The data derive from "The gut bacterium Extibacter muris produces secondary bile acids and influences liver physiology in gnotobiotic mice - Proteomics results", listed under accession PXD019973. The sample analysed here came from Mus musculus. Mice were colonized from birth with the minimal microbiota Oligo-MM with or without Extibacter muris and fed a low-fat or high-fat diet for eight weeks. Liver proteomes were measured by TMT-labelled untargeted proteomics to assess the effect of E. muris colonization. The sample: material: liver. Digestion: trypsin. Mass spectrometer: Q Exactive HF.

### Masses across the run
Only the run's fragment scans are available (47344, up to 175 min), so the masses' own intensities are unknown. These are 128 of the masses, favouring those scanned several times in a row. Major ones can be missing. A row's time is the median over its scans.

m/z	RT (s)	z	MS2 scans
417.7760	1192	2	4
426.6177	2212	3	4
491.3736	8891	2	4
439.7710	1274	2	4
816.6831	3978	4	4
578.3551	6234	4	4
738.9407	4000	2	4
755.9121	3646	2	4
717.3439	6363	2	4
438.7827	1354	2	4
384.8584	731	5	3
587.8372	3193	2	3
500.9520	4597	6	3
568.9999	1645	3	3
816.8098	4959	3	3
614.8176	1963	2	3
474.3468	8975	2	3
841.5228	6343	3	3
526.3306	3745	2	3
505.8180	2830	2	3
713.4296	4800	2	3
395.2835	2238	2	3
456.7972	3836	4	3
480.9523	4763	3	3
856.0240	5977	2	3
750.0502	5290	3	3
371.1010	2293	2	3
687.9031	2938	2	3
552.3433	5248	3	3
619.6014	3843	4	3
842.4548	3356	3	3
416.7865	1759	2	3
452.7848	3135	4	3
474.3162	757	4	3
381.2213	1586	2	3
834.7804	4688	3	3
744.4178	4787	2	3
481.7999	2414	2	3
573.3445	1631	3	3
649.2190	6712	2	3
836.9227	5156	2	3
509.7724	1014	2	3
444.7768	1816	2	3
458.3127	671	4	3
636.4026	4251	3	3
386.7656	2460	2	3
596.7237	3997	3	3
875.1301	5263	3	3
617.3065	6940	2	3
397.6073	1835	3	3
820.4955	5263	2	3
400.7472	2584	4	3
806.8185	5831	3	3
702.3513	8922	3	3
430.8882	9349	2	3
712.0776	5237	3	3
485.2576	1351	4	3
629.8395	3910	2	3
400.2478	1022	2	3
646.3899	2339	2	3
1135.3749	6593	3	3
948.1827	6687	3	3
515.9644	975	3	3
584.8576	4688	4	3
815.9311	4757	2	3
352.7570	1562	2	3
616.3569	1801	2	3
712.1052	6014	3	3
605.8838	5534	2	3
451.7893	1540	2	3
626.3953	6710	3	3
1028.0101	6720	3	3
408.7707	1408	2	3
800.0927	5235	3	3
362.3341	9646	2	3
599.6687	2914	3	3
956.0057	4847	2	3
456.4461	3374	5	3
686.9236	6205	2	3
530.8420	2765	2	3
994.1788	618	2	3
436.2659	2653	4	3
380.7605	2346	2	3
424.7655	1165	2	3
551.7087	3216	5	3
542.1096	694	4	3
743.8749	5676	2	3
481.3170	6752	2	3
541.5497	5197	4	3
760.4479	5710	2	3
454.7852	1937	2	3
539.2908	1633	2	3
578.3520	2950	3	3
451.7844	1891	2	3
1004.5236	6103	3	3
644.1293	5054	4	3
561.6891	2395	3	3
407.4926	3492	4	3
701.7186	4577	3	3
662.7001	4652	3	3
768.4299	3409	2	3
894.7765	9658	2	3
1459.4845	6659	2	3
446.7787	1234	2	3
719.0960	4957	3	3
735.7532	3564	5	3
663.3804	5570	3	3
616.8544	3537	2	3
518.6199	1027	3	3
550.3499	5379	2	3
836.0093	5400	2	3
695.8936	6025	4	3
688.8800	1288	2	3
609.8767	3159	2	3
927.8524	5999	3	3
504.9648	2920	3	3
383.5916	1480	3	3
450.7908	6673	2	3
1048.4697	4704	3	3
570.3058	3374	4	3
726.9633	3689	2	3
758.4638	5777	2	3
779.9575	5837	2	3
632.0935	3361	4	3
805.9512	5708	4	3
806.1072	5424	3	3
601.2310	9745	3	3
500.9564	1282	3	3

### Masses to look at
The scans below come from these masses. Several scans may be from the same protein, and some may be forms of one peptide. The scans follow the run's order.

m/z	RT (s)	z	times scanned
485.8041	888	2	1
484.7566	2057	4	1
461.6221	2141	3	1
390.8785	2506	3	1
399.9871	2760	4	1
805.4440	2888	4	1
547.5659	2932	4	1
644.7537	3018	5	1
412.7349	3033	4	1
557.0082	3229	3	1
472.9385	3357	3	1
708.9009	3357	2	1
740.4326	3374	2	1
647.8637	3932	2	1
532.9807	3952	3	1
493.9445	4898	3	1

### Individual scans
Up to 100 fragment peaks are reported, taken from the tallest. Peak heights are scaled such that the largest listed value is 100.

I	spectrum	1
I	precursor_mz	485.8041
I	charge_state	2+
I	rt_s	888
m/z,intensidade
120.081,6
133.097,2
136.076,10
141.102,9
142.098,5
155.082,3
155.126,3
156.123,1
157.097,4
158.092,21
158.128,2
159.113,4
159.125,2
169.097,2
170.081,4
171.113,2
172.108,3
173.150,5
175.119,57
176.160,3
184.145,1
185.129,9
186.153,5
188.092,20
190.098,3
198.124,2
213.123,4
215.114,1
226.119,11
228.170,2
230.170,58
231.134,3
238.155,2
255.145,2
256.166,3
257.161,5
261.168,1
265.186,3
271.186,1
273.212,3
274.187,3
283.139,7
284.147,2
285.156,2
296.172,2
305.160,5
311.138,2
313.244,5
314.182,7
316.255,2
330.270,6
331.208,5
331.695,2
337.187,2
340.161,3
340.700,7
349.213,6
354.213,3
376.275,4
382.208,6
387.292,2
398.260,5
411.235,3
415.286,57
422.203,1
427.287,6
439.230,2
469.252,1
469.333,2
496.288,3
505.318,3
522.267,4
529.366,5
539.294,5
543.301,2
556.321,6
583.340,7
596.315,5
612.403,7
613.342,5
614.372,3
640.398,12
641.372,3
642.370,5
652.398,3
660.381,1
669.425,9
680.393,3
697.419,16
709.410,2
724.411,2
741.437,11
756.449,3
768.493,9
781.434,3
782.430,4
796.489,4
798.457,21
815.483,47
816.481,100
Peptide matches:
- (+229.16)-KGPQGVR (confidence 0.40)
- K(+229.16)GPQGVR (confidence 0.05)
Same sequence; the site is what is uncertain.
Protein: Keratin, type I cytoskeletal 18 (Krt18, P05784) (or a close relative), if the peptide is right
Fragment assignments, assuming the first: 175.119 = y1 +R | 274.187 = y2 +V | 331.208 = y3 +G | 556.321 = y5 +PQ | 613.342 = y6 +G | 415.286 = b2 +(+229.16)-KG | 640.398 = b4 +PQ | 697.419 = b5 +G | 349.213 = b5^2 | 796.489 = b6 +V | 158.092 = y1-17 | 257.161 = y2-17 | 314.182 = y3-17 | 539.294 = y5-17 | 596.315 = y6-17 | 398.260 = b2-17 | 680.393 = b5-17 | 340.700 = b5-17^2 | 330.270 = a1 | 387.292 = a2 | 612.403 = a4 | 669.425 = a5 | 768.493 = a6 | 283.139 = GPQ internal | 285.156 = QGV internal | 340.161 = GPQG internal | 382.208 = PQGV internal | 230.170 = tag ion

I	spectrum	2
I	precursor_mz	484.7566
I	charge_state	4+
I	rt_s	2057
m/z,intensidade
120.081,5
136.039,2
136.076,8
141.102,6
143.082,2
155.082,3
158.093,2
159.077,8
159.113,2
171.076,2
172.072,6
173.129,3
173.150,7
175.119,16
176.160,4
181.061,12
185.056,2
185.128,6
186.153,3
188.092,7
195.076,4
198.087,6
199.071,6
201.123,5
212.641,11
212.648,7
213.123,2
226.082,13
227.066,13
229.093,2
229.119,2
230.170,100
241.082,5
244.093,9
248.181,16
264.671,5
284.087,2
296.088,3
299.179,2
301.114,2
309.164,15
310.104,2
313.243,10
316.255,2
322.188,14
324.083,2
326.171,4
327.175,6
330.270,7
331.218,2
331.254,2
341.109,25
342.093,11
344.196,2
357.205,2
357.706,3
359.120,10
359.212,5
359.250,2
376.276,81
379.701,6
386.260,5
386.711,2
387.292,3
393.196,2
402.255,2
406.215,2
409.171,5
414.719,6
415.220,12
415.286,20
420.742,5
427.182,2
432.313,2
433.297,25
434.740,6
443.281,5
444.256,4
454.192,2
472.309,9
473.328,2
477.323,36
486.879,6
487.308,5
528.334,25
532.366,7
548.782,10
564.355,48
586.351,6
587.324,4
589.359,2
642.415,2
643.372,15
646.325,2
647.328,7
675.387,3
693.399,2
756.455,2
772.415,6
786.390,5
Peptide matches:
- QDDLGK(+229.16)GGNEESTK(+229.16) (confidence 0.90)
Protein: Superoxide dismutase [Cu-Zn] (Sod1, P08228)
Fragment assignments: 376.276 = y1 +K(+229.16) | 477.323 = y2 +T | 564.355 = y3 +S | 693.399 = y4 +E | 244.093 = b2 +QD | 359.120 = b3 +D | 359.250 = y1-17 | 675.387 = y4-18 | 226.082 = b2-18 | 227.066 = b2-17 | 341.109 = b3-18 | 342.093 = b3-17 | 454.192 = b4-18 | 434.740 = b6-18^2 | 548.782 = b9-18^2 | 229.093 = GGN internal | 301.114 = GNE internal | 472.309 = GK(+229.16)G internal | 586.351 = K(+229.16)GGN internal | 230.170 = tag ion

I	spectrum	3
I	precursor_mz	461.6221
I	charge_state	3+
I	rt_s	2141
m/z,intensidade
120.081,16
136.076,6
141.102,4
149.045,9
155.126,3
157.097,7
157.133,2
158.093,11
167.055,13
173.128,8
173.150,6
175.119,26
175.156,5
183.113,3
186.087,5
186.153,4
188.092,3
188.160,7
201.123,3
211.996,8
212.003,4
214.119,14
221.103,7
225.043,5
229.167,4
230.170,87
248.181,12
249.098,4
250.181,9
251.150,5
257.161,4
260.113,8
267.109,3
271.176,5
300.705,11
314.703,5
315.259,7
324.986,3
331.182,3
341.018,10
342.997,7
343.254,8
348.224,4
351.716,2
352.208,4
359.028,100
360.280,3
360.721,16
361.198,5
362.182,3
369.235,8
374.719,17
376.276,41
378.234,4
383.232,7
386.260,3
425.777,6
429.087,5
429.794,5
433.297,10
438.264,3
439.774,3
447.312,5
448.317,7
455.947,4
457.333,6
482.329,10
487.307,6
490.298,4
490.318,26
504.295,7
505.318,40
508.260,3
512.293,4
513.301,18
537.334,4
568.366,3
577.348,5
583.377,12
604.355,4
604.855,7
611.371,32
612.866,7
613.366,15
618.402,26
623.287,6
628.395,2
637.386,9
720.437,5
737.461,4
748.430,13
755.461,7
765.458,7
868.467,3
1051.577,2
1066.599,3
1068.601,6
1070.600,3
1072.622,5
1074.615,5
Peptide matches:
- (+229.16)-IREHLEK(+229.16) (confidence 0.99)
Protein: Keratin, type I cytoskeletal 18 (Krt18, P05784) (or a close relative)
Fragment assignments: 376.276 = y1 +K(+229.16) | 505.318 = y2 +E | 618.402 = y3 +L | 755.461 = y4 +H | 378.234 = y4^2 | 343.254 = b1 +(+229.16)-I | 250.181 = b2^2 +R | 628.395 = b3 +E | 314.703 = b3^2 | 765.458 = b4 +H | 383.232 = b4^2 | 439.774 = b5^2 +L | 504.295 = b6^2 +E | 487.307 = y2-18 | 512.293 = y6-17^2 | 482.329 = b2-17 | 611.371 = b3-17 | 748.430 = b4-17 | 374.719 = b4-17^2 | 315.259 = a1 | 737.461 = a4 | 455.947 = parent-17^3 | 230.170 = tag ion

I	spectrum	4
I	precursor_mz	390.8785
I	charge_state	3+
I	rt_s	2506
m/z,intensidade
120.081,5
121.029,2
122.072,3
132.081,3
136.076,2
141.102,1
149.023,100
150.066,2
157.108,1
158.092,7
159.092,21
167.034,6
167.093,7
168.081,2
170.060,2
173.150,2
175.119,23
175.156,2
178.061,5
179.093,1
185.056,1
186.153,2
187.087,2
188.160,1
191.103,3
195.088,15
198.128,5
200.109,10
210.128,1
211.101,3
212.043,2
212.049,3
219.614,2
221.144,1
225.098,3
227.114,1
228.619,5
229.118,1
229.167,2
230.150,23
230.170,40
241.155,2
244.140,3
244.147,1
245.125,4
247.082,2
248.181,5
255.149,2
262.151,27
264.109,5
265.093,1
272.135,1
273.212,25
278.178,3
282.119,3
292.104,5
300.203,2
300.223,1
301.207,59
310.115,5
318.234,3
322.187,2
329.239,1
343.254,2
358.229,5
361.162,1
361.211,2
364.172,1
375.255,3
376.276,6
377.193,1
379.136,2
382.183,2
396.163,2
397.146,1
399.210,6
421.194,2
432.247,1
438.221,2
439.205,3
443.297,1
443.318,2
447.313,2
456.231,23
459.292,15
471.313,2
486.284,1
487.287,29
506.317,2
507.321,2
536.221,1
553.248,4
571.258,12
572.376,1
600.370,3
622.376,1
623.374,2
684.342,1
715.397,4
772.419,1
Peptide matches:
- (+229.16)-AWLDGHSR (confidence 0.99)
Protein: 3-hydroxyanthranilate 3,4-dioxygenase (Haao, Q78JT3)
Fragment assignments: 175.119 = y1 +R | 262.151 = y2 +S | 399.210 = y3 +H | 200.109 = y3^2 | 456.231 = y4 +G | 228.619 = y4^2 | 571.258 = y5 +D | 684.342 = y6 +L | 301.207 = b1 +(+229.16)-A | 487.287 = b2 +W | 600.370 = b3 +L | 715.397 = b4 +D | 772.419 = b5 +G | 157.108 = y1-18 | 158.092 = y1-17 | 244.140 = y2-18 | 245.125 = y2-17 | 382.183 = y3-17 | 191.103 = y3-18^2 | 438.221 = y4-18 | 439.205 = y4-17 | 219.614 = y4-18^2 | 553.248 = y5-18 | 273.212 = a1 | 459.292 = a2 | 572.376 = a3 | 167.093 = GH-28 internal | 195.088 = GH internal | 225.098 = HS internal | 229.118 = LD internal | 264.109 = GHS-18 internal | 282.119 = GHS internal | 310.115 = DGH internal | 397.146 = DGHS internal | 159.092 = imm W | 230.170 = tag ion

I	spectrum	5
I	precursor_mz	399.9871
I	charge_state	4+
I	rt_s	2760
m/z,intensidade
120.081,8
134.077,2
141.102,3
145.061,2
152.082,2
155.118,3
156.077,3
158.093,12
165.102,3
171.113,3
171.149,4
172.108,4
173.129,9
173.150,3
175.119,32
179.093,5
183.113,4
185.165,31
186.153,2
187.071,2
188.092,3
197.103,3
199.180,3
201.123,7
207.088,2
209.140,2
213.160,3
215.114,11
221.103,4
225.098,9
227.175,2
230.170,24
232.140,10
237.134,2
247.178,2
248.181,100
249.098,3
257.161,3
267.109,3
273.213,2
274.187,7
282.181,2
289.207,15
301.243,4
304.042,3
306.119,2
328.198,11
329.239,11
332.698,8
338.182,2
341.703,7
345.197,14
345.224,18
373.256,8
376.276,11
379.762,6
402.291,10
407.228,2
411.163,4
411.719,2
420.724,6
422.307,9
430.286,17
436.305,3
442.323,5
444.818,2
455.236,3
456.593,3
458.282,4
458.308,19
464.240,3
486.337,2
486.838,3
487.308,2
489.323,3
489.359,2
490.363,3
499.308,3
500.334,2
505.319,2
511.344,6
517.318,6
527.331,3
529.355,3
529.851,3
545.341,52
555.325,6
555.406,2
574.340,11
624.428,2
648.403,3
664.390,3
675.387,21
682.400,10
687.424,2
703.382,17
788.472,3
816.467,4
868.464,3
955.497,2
Peptide matches:
- (+229.16)-VISLSGEHSIIGR (confidence 0.99)
Protein: Superoxide dismutase [Cu-Zn] (Sod1, P08228)
Fragment assignments: 175.119 = y1 +R | 232.140 = y2 +G | 345.224 = y3 +I | 458.308 = y4 +I | 545.341 = y5 +S | 682.400 = y6 +H | 341.703 = y6^2 | 868.464 = y8 +GE | 955.497 = y9 +S | 329.239 = b1 +(+229.16)-V | 442.323 = b2 +I | 529.355 = b3 +S | 158.093 = y1-17 | 215.114 = y2-17 | 328.198 = y3-17 | 527.331 = y5-18 | 664.390 = y6-18 | 332.698 = y6-18^2 | 511.344 = b3-18 | 624.428 = b4-18 | 301.243 = a1 | 338.182 = HSI internal | 411.163 = SGEH internal | 230.170 = tag ion

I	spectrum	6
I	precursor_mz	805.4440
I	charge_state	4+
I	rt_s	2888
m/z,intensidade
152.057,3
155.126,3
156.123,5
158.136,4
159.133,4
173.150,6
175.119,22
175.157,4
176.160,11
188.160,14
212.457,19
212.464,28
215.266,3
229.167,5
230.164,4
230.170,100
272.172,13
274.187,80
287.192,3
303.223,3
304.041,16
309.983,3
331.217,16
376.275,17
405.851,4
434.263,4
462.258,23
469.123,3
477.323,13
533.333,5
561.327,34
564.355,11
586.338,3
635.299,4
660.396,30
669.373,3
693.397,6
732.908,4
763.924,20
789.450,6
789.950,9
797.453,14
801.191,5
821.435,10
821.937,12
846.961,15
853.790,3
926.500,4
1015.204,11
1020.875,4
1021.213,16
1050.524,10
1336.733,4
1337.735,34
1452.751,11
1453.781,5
Compared with scan 2, this peptide measures about 1282.75 Da heavier. Recurring here: scan 2's y1, y2, y3 and y4.
Peptide matches:
- (+229.16)-TMVVHEK(+229.16)QDDLGK(+229.16)GGNEESTK(+229.16) (confidence 0.99)
Protein: Superoxide dismutase [Cu-Zn] (Sod1, P08228)
Fragment assignments: 376.275 = y1 +K(+229.16) | 477.323 = y2 +T | 564.355 = y3 +S | 693.397 = y4 +E | 1050.524 = y8 | 732.908 = y10^2 +GK(+229.16) | 789.450 = y11^2 +L | 846.961 = y12^2 +D | 853.790 = y17^3 | 331.217 = b1 +(+229.16)-T | 462.258 = b2 +M | 561.327 = b3 +V | 660.396 = b4 +V | 797.453 = b5 +H | 926.500 = b6 +E | 763.924 = b9^2 +K(+229.16)QD | 821.435 = b10^2 +D | 303.223 = a1 | 434.263 = a2 | 533.333 = a3 | 801.191 = parent-17^4 | 230.170 = tag ion | 789.950 = y11^2 13C | 821.937 = b10^2 13C

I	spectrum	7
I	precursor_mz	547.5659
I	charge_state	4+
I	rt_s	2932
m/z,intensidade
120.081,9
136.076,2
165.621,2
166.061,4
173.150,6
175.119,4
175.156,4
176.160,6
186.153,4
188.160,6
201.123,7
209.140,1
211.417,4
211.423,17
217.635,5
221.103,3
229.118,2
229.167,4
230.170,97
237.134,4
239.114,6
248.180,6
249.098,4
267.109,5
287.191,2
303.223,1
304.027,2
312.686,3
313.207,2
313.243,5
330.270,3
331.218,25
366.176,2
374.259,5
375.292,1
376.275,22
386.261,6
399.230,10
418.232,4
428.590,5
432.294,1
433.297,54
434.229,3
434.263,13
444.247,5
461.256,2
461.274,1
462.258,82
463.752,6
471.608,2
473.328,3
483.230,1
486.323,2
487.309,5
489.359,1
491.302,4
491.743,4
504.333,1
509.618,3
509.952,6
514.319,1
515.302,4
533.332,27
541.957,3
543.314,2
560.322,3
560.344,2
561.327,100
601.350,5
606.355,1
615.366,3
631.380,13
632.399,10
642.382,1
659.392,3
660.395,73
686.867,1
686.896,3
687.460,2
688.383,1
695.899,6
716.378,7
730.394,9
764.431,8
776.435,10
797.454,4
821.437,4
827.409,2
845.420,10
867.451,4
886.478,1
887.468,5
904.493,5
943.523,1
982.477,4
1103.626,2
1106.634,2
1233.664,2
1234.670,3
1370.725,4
Relative to scan 6, the neutral mass is about 1031.51 Da lighter. Recurring here: that scan's b1, b2, b3, b4, b5, b10^2 and y1. Shifted by that mass, divided by the ion's charge: scan 6's y17^3 to 509.952 (y9^3 here).
Peptide matches:
- (+229.16)-TMVVHEK(+229.16)QDDLGK(+229.16) (confidence 0.99)
Protein: Superoxide dismutase [Cu-Zn] (Sod1, P08228)
Fragment assignments: 376.275 = y1 +K(+229.16) | 433.297 = y2 +G | 776.435 = y5 +DDL | 904.493 = y6 +Q | 631.380 = y7^2 +K(+229.16) | 695.899 = y8^2 +E | 764.431 = y9^2 +H | 509.952 = y9^3 | 331.218 = b1 +(+229.16)-T | 462.258 = b2 +M | 561.327 = b3 +V | 660.395 = b4 +V | 797.454 = b5 +H | 399.230 = b5^2 | 463.752 = b6^2 +E | 642.382 = b7^2 +K(+229.16) | 428.590 = b7^3 | 509.618 = b9^3 +QD | 821.437 = b10^2 +D | 886.478 = y6-18 | 887.468 = y6-17 | 686.896 = y8-18^2 | 444.247 = b2-18 | 303.223 = a1 | 434.263 = a2 | 533.332 = a3 | 632.399 = a4 | 543.314 = parent-17^4 | 201.123 = DL-28 internal | 209.140 = VH-28 internal | 229.118 = DL internal | 237.134 = VH internal | 239.114 = HE-28 internal | 249.098 = HE-18 internal | 267.109 = HE internal | 366.176 = VHE internal | 486.323 = K(+229.16)Q internal | 487.309 = EK(+229.16) internal | 601.350 = K(+229.16)QD internal | 615.366 = EK(+229.16)Q internal | 716.378 = K(+229.16)QDD internal | 730.394 = EK(+229.16)QD internal | 230.170 = tag ion

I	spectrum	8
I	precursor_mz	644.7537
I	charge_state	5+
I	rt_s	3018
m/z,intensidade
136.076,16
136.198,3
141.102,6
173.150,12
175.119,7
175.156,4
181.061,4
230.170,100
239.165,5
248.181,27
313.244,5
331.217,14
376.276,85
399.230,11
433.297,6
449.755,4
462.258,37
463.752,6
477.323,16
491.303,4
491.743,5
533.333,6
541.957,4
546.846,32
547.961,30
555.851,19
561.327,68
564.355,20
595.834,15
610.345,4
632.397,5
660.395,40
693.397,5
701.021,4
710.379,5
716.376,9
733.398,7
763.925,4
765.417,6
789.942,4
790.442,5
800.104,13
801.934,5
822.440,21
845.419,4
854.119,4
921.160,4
Compared with scan 6, the neutral mass is about 0.99 Da heavier. Shared peaks include scan 6's b2, b3, b4, b9^2, y1, y2, y3 and y4. Shifted by that mass, divided by the ion's charge: that scan's y10^2 to 733.398, y11^2 to 789.942, y17^3 to 854.119.
Peptide matches:
- (+229.16)-TMVVHEK(+229.16)QDDLGK(+229.16)GGN(+0.98)EESTK(+229.16) (confidence 0.95)
Protein: Superoxide dismutase [Cu-Zn] (Sod1, P08228)
Fragment assignments: 376.276 = y1 +K(+229.16) | 477.323 = y2 +T | 239.165 = y2^2 | 564.355 = y3 +S | 693.397 = y4 +E | 822.440 = y5 +E | 733.398 = y10^2 | 789.942 = y11^2 +L | 765.417 = y15^3 | 854.119 = y17^3 +HE | 331.217 = b1 +(+229.16)-T | 462.258 = b2 +M | 561.327 = b3 +V | 660.395 = b4 +V | 399.230 = b5^2 +H | 463.752 = b6^2 +E | 763.925 = b9^2 +K(+229.16)QD | 547.961 = b10^3 +D | 800.104 = b16^3 | 533.333 = a3 | 632.397 = a4 | 716.376 = K(+229.16)QDD internal | 230.170 = tag ion | 790.442 = y11^2 13C

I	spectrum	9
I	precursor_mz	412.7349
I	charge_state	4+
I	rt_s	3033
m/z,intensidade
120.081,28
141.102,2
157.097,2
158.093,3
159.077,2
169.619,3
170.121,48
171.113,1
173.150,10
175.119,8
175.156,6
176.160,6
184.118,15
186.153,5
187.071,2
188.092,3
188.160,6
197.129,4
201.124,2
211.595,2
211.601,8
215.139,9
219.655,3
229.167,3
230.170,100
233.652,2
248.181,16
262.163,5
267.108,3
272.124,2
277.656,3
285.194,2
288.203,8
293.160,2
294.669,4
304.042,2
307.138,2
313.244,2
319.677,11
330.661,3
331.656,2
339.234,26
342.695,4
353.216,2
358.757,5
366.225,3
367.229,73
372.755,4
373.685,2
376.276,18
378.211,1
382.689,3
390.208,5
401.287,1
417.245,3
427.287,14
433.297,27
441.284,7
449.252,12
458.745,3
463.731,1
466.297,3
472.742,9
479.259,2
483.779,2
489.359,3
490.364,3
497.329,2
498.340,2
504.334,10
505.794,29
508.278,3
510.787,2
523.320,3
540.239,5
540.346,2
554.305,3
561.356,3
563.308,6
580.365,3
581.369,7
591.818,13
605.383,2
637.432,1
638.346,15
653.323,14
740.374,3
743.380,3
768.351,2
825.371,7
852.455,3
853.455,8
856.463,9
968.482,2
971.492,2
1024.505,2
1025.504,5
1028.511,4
Peptide matches: none found

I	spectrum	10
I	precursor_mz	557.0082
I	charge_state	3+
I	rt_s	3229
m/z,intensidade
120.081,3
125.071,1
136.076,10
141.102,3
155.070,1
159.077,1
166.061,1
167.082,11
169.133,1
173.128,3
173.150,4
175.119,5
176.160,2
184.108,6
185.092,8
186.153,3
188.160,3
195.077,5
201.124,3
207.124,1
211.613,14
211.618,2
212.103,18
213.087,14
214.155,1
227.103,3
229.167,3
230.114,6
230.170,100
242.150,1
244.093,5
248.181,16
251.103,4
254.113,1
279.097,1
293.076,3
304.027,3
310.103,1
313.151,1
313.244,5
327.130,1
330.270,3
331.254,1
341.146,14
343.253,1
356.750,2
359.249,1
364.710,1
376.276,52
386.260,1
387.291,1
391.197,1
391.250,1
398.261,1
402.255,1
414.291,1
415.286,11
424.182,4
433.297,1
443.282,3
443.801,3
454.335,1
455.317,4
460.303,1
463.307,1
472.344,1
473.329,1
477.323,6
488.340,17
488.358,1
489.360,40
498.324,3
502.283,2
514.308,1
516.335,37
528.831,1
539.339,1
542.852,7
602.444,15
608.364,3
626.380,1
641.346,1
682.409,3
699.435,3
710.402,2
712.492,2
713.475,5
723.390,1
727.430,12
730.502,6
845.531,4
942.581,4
Peptide matches:
- TGK(+229.16)PNPDQLLK(+229.16) (confidence 0.99)
Protein: 3-hydroxyanthranilate 3,4-dioxygenase (Haao, Q78JT3)
Fragment assignments: 376.276 = y1 +K(+229.16) | 489.360 = y2 +L | 602.444 = y3 +L | 730.502 = y4 +Q | 845.531 = y5 +D | 942.581 = y6 +P | 159.077 = b2 +TG | 516.335 = b3 +K(+229.16) | 727.430 = b5 +PN | 359.249 = y1-17 | 712.492 = y4-18 | 713.475 = y4-17 | 498.324 = b3-18 | 710.402 = b5-17 | 488.340 = a3 | 699.435 = a5 | 327.130 = NPD internal | 341.146 = PDQ internal | 424.182 = PNPD internal | 626.380 = GK(+229.16)PN internal | 230.170 = tag ion

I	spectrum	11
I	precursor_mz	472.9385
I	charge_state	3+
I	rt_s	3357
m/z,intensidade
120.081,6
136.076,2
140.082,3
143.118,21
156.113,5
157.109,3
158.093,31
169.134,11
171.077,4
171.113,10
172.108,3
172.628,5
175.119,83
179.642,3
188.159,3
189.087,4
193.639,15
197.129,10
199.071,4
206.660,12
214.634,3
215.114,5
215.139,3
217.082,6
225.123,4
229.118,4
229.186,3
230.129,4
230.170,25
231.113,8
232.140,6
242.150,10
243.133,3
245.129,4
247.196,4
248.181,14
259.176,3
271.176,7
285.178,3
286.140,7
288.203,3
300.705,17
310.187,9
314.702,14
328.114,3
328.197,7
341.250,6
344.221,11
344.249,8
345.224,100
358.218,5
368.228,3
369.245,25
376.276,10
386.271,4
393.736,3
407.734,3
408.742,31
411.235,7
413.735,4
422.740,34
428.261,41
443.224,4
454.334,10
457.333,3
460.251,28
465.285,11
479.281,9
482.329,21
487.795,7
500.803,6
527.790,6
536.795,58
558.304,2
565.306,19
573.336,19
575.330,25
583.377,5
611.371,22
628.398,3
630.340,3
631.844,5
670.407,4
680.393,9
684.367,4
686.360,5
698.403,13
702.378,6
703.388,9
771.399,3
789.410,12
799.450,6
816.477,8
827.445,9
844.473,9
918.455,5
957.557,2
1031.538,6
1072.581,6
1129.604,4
Peptide matches:
- (+229.16)-RLESELDGLR (confidence 0.99)
Protein: 3-hydroxyanthranilate 3,4-dioxygenase (Haao, Q78JT3)
Fragment assignments: 175.119 = y1 +R | 288.203 = y2 +L | 345.224 = y3 +G | 460.251 = y4 +D | 573.336 = y5 +L | 702.378 = y6 +E | 789.410 = y7 +S | 918.455 = y8 +E | 1031.538 = y9 +L | 386.271 = b1 +(+229.16)-R | 193.639 = b1^2 | 628.398 = b3 +LE | 314.702 = b3^2 | 358.218 = b4^2 +S | 844.473 = b5 +E | 422.740 = b5^2 | 957.557 = b6 +L | 479.281 = b6^2 | 1072.581 = b7 +D | 536.795 = b7^2 | 1129.604 = b8 +G | 565.306 = b8^2 | 157.109 = y1-18 | 158.093 = y1-17 | 271.176 = y2-17 | 328.197 = y3-17 | 443.224 = y4-17 | 684.367 = y6-18 | 771.399 = y7-18 | 482.329 = b2-17 | 611.371 = b3-17 | 698.403 = b4-17 | 827.445 = b5-17 | 413.735 = b5-18^2 | 527.790 = b7-18^2 | 816.477 = a5 | 143.118 = GL-28 internal | 171.113 = GL internal | 189.087 = ES-28 internal | 199.071 = ES-18 internal | 215.139 = LE-28 internal | 217.082 = ES internal | 225.123 = LE-18 internal | 229.118 = LD internal | 243.133 = LE internal | 286.140 = LDG internal | 230.170 = tag ion

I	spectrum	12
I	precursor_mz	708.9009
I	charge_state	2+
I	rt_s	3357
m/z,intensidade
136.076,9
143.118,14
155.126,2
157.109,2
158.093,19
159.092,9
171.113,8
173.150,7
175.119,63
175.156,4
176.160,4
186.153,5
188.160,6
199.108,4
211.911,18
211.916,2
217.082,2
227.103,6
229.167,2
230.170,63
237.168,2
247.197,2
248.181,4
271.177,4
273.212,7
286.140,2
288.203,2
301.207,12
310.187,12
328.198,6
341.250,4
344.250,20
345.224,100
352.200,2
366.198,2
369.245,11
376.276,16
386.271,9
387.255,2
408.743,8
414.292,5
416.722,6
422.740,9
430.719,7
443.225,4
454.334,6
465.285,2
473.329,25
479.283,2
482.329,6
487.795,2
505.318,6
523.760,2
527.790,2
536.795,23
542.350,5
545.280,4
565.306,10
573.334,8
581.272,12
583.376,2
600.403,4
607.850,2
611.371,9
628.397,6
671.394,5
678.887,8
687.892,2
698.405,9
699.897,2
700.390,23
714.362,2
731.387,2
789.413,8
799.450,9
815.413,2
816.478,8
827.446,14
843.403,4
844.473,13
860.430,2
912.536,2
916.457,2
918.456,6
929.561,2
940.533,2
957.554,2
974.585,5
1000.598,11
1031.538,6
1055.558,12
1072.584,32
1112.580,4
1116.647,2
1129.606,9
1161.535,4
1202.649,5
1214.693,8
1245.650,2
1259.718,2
Same neutral mass as scan 11, at another charge and at about the same time. Recurring here: scan 11's b8^2, y1, y2, y3, y5, y7, y8 and y9.
Peptide matches:
- (+229.16)-RLESELDGLR (confidence 0.99)
Protein: 3-hydroxyanthranilate 3,4-dioxygenase (Haao, Q78JT3)
Fragment assignments: 175.119 = y1 +R | 288.203 = y2 +L | 345.224 = y3 +G | 573.334 = y5 +LD | 789.413 = y7 +SE | 918.456 = y8 +E | 1031.538 = y9 +L | 386.271 = b1 +(+229.16)-R | 628.397 = b3 +LE | 844.473 = b5 +SE | 422.740 = b5^2 | 957.554 = b6 +L | 479.283 = b6^2 | 1072.584 = b7 +D | 536.795 = b7^2 | 1129.606 = b8 +G | 565.306 = b8^2 | 157.109 = y1-18 | 158.093 = y1-17 | 271.177 = y2-17 | 328.198 = y3-17 | 443.225 = y4-17 | 482.329 = b2-17 | 611.371 = b3-17 | 698.405 = b4-17 | 827.446 = b5-17 | 940.533 = b6-17 | 1055.558 = b7-17 | 527.790 = b7-18^2 | 1112.580 = b8-17 | 600.403 = a3 | 816.478 = a5 | 929.561 = a6 | 699.897 = parent-18^2 | 700.390 = parent-17^2 | 143.118 = GL-28 internal | 171.113 = GL internal | 217.082 = ES internal | 286.140 = LDG internal | 230.170 = tag ion

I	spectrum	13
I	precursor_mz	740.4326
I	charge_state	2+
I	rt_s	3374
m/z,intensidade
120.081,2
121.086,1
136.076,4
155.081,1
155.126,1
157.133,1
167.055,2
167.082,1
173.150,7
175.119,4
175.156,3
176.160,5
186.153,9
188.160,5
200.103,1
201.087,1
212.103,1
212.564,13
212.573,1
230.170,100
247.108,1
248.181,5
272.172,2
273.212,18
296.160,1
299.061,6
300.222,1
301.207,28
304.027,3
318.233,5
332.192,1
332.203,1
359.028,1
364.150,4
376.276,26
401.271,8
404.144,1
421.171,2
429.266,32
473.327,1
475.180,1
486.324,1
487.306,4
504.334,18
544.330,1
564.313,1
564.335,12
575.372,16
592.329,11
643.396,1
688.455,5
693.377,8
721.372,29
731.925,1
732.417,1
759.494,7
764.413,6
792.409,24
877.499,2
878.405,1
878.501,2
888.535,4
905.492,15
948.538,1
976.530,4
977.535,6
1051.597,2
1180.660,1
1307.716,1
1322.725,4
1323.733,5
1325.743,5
Peptide matches:
- (+229.16)-AQYEALAQK(+229.16) (confidence 0.99)
Protein: Keratin, type I cytoskeletal 18 (Krt18, P05784) (or a close relative)
Fragment assignments: 376.276 = y1 +K(+229.16) | 504.334 = y2 +Q | 575.372 = y3 +A | 688.455 = y4 +L | 759.494 = y5 +A | 888.535 = y6 +E | 1051.597 = y7 +Y | 301.207 = b1 +(+229.16)-A | 429.266 = b2 +Q | 592.329 = b3 +Y | 721.372 = b4 +E | 792.409 = b5 +A | 905.492 = b6 +L | 976.530 = b7 +A | 486.324 = y2-18 | 487.306 = y2-17 | 273.212 = a1 | 401.271 = a2 | 564.335 = a3 | 693.377 = a4 | 764.413 = a5 | 877.499 = a6 | 948.538 = a7 | 731.925 = parent-17^2 | 200.103 = AQ internal | 201.087 = EA internal | 364.150 = YEA internal | 421.171 = QYE internal | 136.076 = imm Y | 230.170 = tag ion | 878.501 = a6 13C

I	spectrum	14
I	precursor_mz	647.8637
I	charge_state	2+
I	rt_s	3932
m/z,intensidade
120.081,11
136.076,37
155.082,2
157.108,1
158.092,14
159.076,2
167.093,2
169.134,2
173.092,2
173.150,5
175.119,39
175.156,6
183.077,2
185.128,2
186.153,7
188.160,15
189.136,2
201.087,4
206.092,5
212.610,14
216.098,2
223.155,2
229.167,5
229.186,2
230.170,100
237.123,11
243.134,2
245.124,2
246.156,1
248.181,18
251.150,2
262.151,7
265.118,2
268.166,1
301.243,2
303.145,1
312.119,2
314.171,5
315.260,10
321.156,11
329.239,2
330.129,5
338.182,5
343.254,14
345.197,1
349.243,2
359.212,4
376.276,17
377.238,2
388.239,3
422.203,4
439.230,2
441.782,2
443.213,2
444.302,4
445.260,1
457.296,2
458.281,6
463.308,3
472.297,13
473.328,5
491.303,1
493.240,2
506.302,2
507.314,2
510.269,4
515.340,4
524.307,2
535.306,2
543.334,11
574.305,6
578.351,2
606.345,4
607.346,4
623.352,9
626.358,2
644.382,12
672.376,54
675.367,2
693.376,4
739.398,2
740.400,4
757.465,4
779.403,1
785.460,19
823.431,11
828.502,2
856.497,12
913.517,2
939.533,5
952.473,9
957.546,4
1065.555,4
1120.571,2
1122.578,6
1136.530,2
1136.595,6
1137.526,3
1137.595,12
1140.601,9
Peptide matches:
- (+229.16)-LEAEIATYR (confidence 0.99)
Protein: Keratin, type I cytoskeletal 18 (Krt18, P05784) (or a close relative)
Fragment assignments: 175.119 = y1 +R | 338.182 = y2 +Y | 439.230 = y3 +T | 510.269 = y4 +A | 623.352 = y5 +I | 823.431 = y7 +AE | 952.473 = y8 +E | 343.254 = b1 +(+229.16)-L | 472.297 = b2 +E | 543.334 = b3 +A | 672.376 = b4 +E | 785.460 = b5 +I | 856.497 = b6 +A | 957.546 = b7 +T | 157.108 = y1-18 | 158.092 = y1-17 | 321.156 = y2-17 | 422.203 = y3-17 | 493.240 = y4-17 | 939.533 = b7-18 | 315.260 = a1 | 444.302 = a2 | 515.340 = a3 | 644.382 = a4 | 757.465 = a5 | 828.502 = a6 | 155.082 = AT-18 internal | 173.092 = AT internal | 183.077 = EA-18 internal | 185.128 = IA internal | 201.087 = EA internal | 237.123 = TY-28 internal | 243.134 = EI internal | 265.118 = TY internal | 312.119 = EAE-18 internal | 314.171 = AEI internal | 330.129 = EAE internal | 443.213 = EAEI internal | 136.076 = imm Y | 230.170 = tag ion

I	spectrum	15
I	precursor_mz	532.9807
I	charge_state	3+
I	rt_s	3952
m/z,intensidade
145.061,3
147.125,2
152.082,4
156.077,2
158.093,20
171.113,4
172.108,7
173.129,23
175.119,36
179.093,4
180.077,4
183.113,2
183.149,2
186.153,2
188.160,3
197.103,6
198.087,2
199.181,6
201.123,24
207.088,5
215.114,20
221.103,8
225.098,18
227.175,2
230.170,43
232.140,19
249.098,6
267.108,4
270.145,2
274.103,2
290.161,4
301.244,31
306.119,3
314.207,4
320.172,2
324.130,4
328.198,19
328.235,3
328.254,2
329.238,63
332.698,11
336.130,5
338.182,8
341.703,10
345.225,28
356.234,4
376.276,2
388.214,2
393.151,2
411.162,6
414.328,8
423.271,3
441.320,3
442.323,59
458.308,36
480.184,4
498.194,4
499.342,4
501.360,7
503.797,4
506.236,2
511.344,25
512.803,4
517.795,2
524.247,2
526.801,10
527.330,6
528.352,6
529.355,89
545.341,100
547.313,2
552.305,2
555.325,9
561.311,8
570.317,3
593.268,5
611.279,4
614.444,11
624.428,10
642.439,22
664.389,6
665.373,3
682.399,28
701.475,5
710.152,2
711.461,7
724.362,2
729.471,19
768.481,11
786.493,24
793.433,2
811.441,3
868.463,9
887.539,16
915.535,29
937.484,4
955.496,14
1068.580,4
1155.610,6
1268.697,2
Same neutral mass as scan 5, in a different charge state, but 20 min later. Recurring here: that scan's y2, y3, y4, y5, y6, y6^2, y8 and y9.
Peptide matches:
- (+229.16)-VISLSGEHSIIGR (confidence 0.99)
Protein: Superoxide dismutase [Cu-Zn] (Sod1, P08228)
Fragment assignments: 175.119 = y1 +R | 232.140 = y2 +G | 345.225 = y3 +I | 458.308 = y4 +I | 545.341 = y5 +S | 682.399 = y6 +H | 341.703 = y6^2 | 811.441 = y7 +E | 868.463 = y8 +G | 955.496 = y9 +S | 1068.580 = y10 +L | 1155.610 = y11 +S | 1268.697 = y12 +I | 329.238 = b1 +(+229.16)-V | 442.323 = b2 +I | 529.355 = b3 +S | 642.439 = b4 +L | 729.471 = b5 +S | 786.493 = b6 +G | 915.535 = b7 +E | 526.801 = b8^2 +H | 570.317 = b9^2 +S | 158.093 = y1-17 | 215.114 = y2-17 | 328.198 = y3-17 | 527.330 = y5-18 | 664.389 = y6-18 | 665.373 = y6-17 | 332.698 = y6-18^2 | 793.433 = y7-18 | 937.484 = y9-18 | 511.344 = b3-18 | 624.428 = b4-18 | 711.461 = b5-18 | 768.481 = b6-18 | 517.795 = b8-18^2 | 561.311 = b9-18^2 | 301.244 = a1 | 414.328 = a2 | 501.360 = a3 | 614.444 = a4 | 701.475 = a5 | 887.539 = a7 | 145.061 = SG internal | 171.113 = IG internal | 173.129 = IS-28 internal | 183.113 = IS-18 internal | 197.103 = HS-28 internal | 199.181 = II-28 internal | 201.123 = IS internal | 207.088 = HS-18 internal | 225.098 = HS internal | 227.175 = II internal | 249.098 = EH-18 internal | 267.108 = EH internal | 274.103 = SGE internal | 306.119 = GEH-18 internal | 314.207 = ISL internal | 320.172 = HSI-18 internal | 324.130 = GEH internal | 338.182 = HSI internal | 411.162 = SGEH internal | 230.170 = tag ion

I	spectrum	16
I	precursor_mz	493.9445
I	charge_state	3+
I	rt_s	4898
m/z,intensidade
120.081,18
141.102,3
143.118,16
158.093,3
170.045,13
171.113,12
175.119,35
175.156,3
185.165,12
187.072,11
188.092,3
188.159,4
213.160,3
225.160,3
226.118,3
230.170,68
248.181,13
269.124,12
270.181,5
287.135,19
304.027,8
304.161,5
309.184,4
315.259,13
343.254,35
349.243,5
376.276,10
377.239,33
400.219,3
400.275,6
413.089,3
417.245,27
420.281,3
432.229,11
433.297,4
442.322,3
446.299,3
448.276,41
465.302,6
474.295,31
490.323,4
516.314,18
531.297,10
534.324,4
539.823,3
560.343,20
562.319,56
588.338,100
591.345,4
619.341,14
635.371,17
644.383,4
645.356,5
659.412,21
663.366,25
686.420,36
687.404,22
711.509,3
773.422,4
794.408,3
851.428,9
Peptide matches:
- (+229.16)-FANTMGLVIER (confidence 0.99)
Protein: 3-hydroxyanthranilate 3,4-dioxygenase (Haao, Q78JT3)
Fragment assignments: 175.119 = y1 +R | 304.161 = y2 +E | 417.245 = y3 +I | 516.314 = y4 +V | 686.420 = y6 +GL | 377.239 = b1 +(+229.16)-F | 448.276 = b2 +A | 562.319 = b3 +N | 663.366 = b4 +T | 794.408 = b5 +M | 851.428 = b6 +G | 158.093 = y1-17 | 287.135 = y2-17 | 400.219 = y3-17 | 645.356 = b4-18 | 349.243 = a1 | 420.281 = a2 | 534.324 = a3 | 635.371 = a4 | 270.181 = GLV internal | 120.081 = imm F | 230.170 = tag ion

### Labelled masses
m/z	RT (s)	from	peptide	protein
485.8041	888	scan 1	(+229.16)-KGPQGVR (only a guess)	Krt18 (or a close relative), if the peptide is right
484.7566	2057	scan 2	QDDLGK(+229.16)GGNEESTK(+229.16)	Sod1
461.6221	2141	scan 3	(+229.16)-IREHLEK(+229.16)	Krt18 (or a close relative)
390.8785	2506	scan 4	(+229.16)-AWLDGHSR	Haao
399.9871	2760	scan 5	(+229.16)-VISLSGEHSIIGR	Sod1
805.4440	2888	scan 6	(+229.16)-TMVVHEK(+229.16)QDDLGK(+229.16)GGNEESTK(+229.16)	Sod1
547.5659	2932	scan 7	(+229.16)-TMVVHEK(+229.16)QDDLGK(+229.16)	Sod1
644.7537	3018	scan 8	(+229.16)-TMVVHEK(+229.16)QDDLGK(+229.16)GGN(+0.98)EESTK(+229.16)	Sod1
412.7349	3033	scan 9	unknown	-
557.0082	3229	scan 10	TGK(+229.16)PNPDQLLK(+229.16)	Haao
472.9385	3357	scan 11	(+229.16)-RLESELDGLR	Haao
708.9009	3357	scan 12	(+229.16)-RLESELDGLR	Haao
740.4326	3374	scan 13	(+229.16)-AQYEALAQK(+229.16)	Krt18 (or a close relative)
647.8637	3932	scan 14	(+229.16)-LEAEIATYR	Krt18 (or a close relative)
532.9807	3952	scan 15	(+229.16)-VISLSGEHSIIGR	Sod1
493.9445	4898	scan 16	(+229.16)-FANTMGLVIER	Haao

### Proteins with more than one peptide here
- Scans 2, 5, 6, 7, 8 and 15: 4 peptides of Superoxide dismutase [Cu-Zn] (Sod1, P08228). These scans cover residues 104-137 of its 154 residues.
- Scans 3, 13 and 14: 3 peptides of Keratin, type I cytoskeletal 18 (Krt18, P05784). These scans cover residues 104-110, 247-255 and 366-374 of its 423 residues. 1 of the peptides could also come from a close relative. Scan 1 may belong here too.
- Scans 4, 10, 11, 12 and 16: 4 peptides of 3-hydroxyanthranilate 3,4-dioxygenase (Haao, Q78JT3). These scans cover residues 96-106, 108-117, 156-166 and 185-192 of its 286 residues.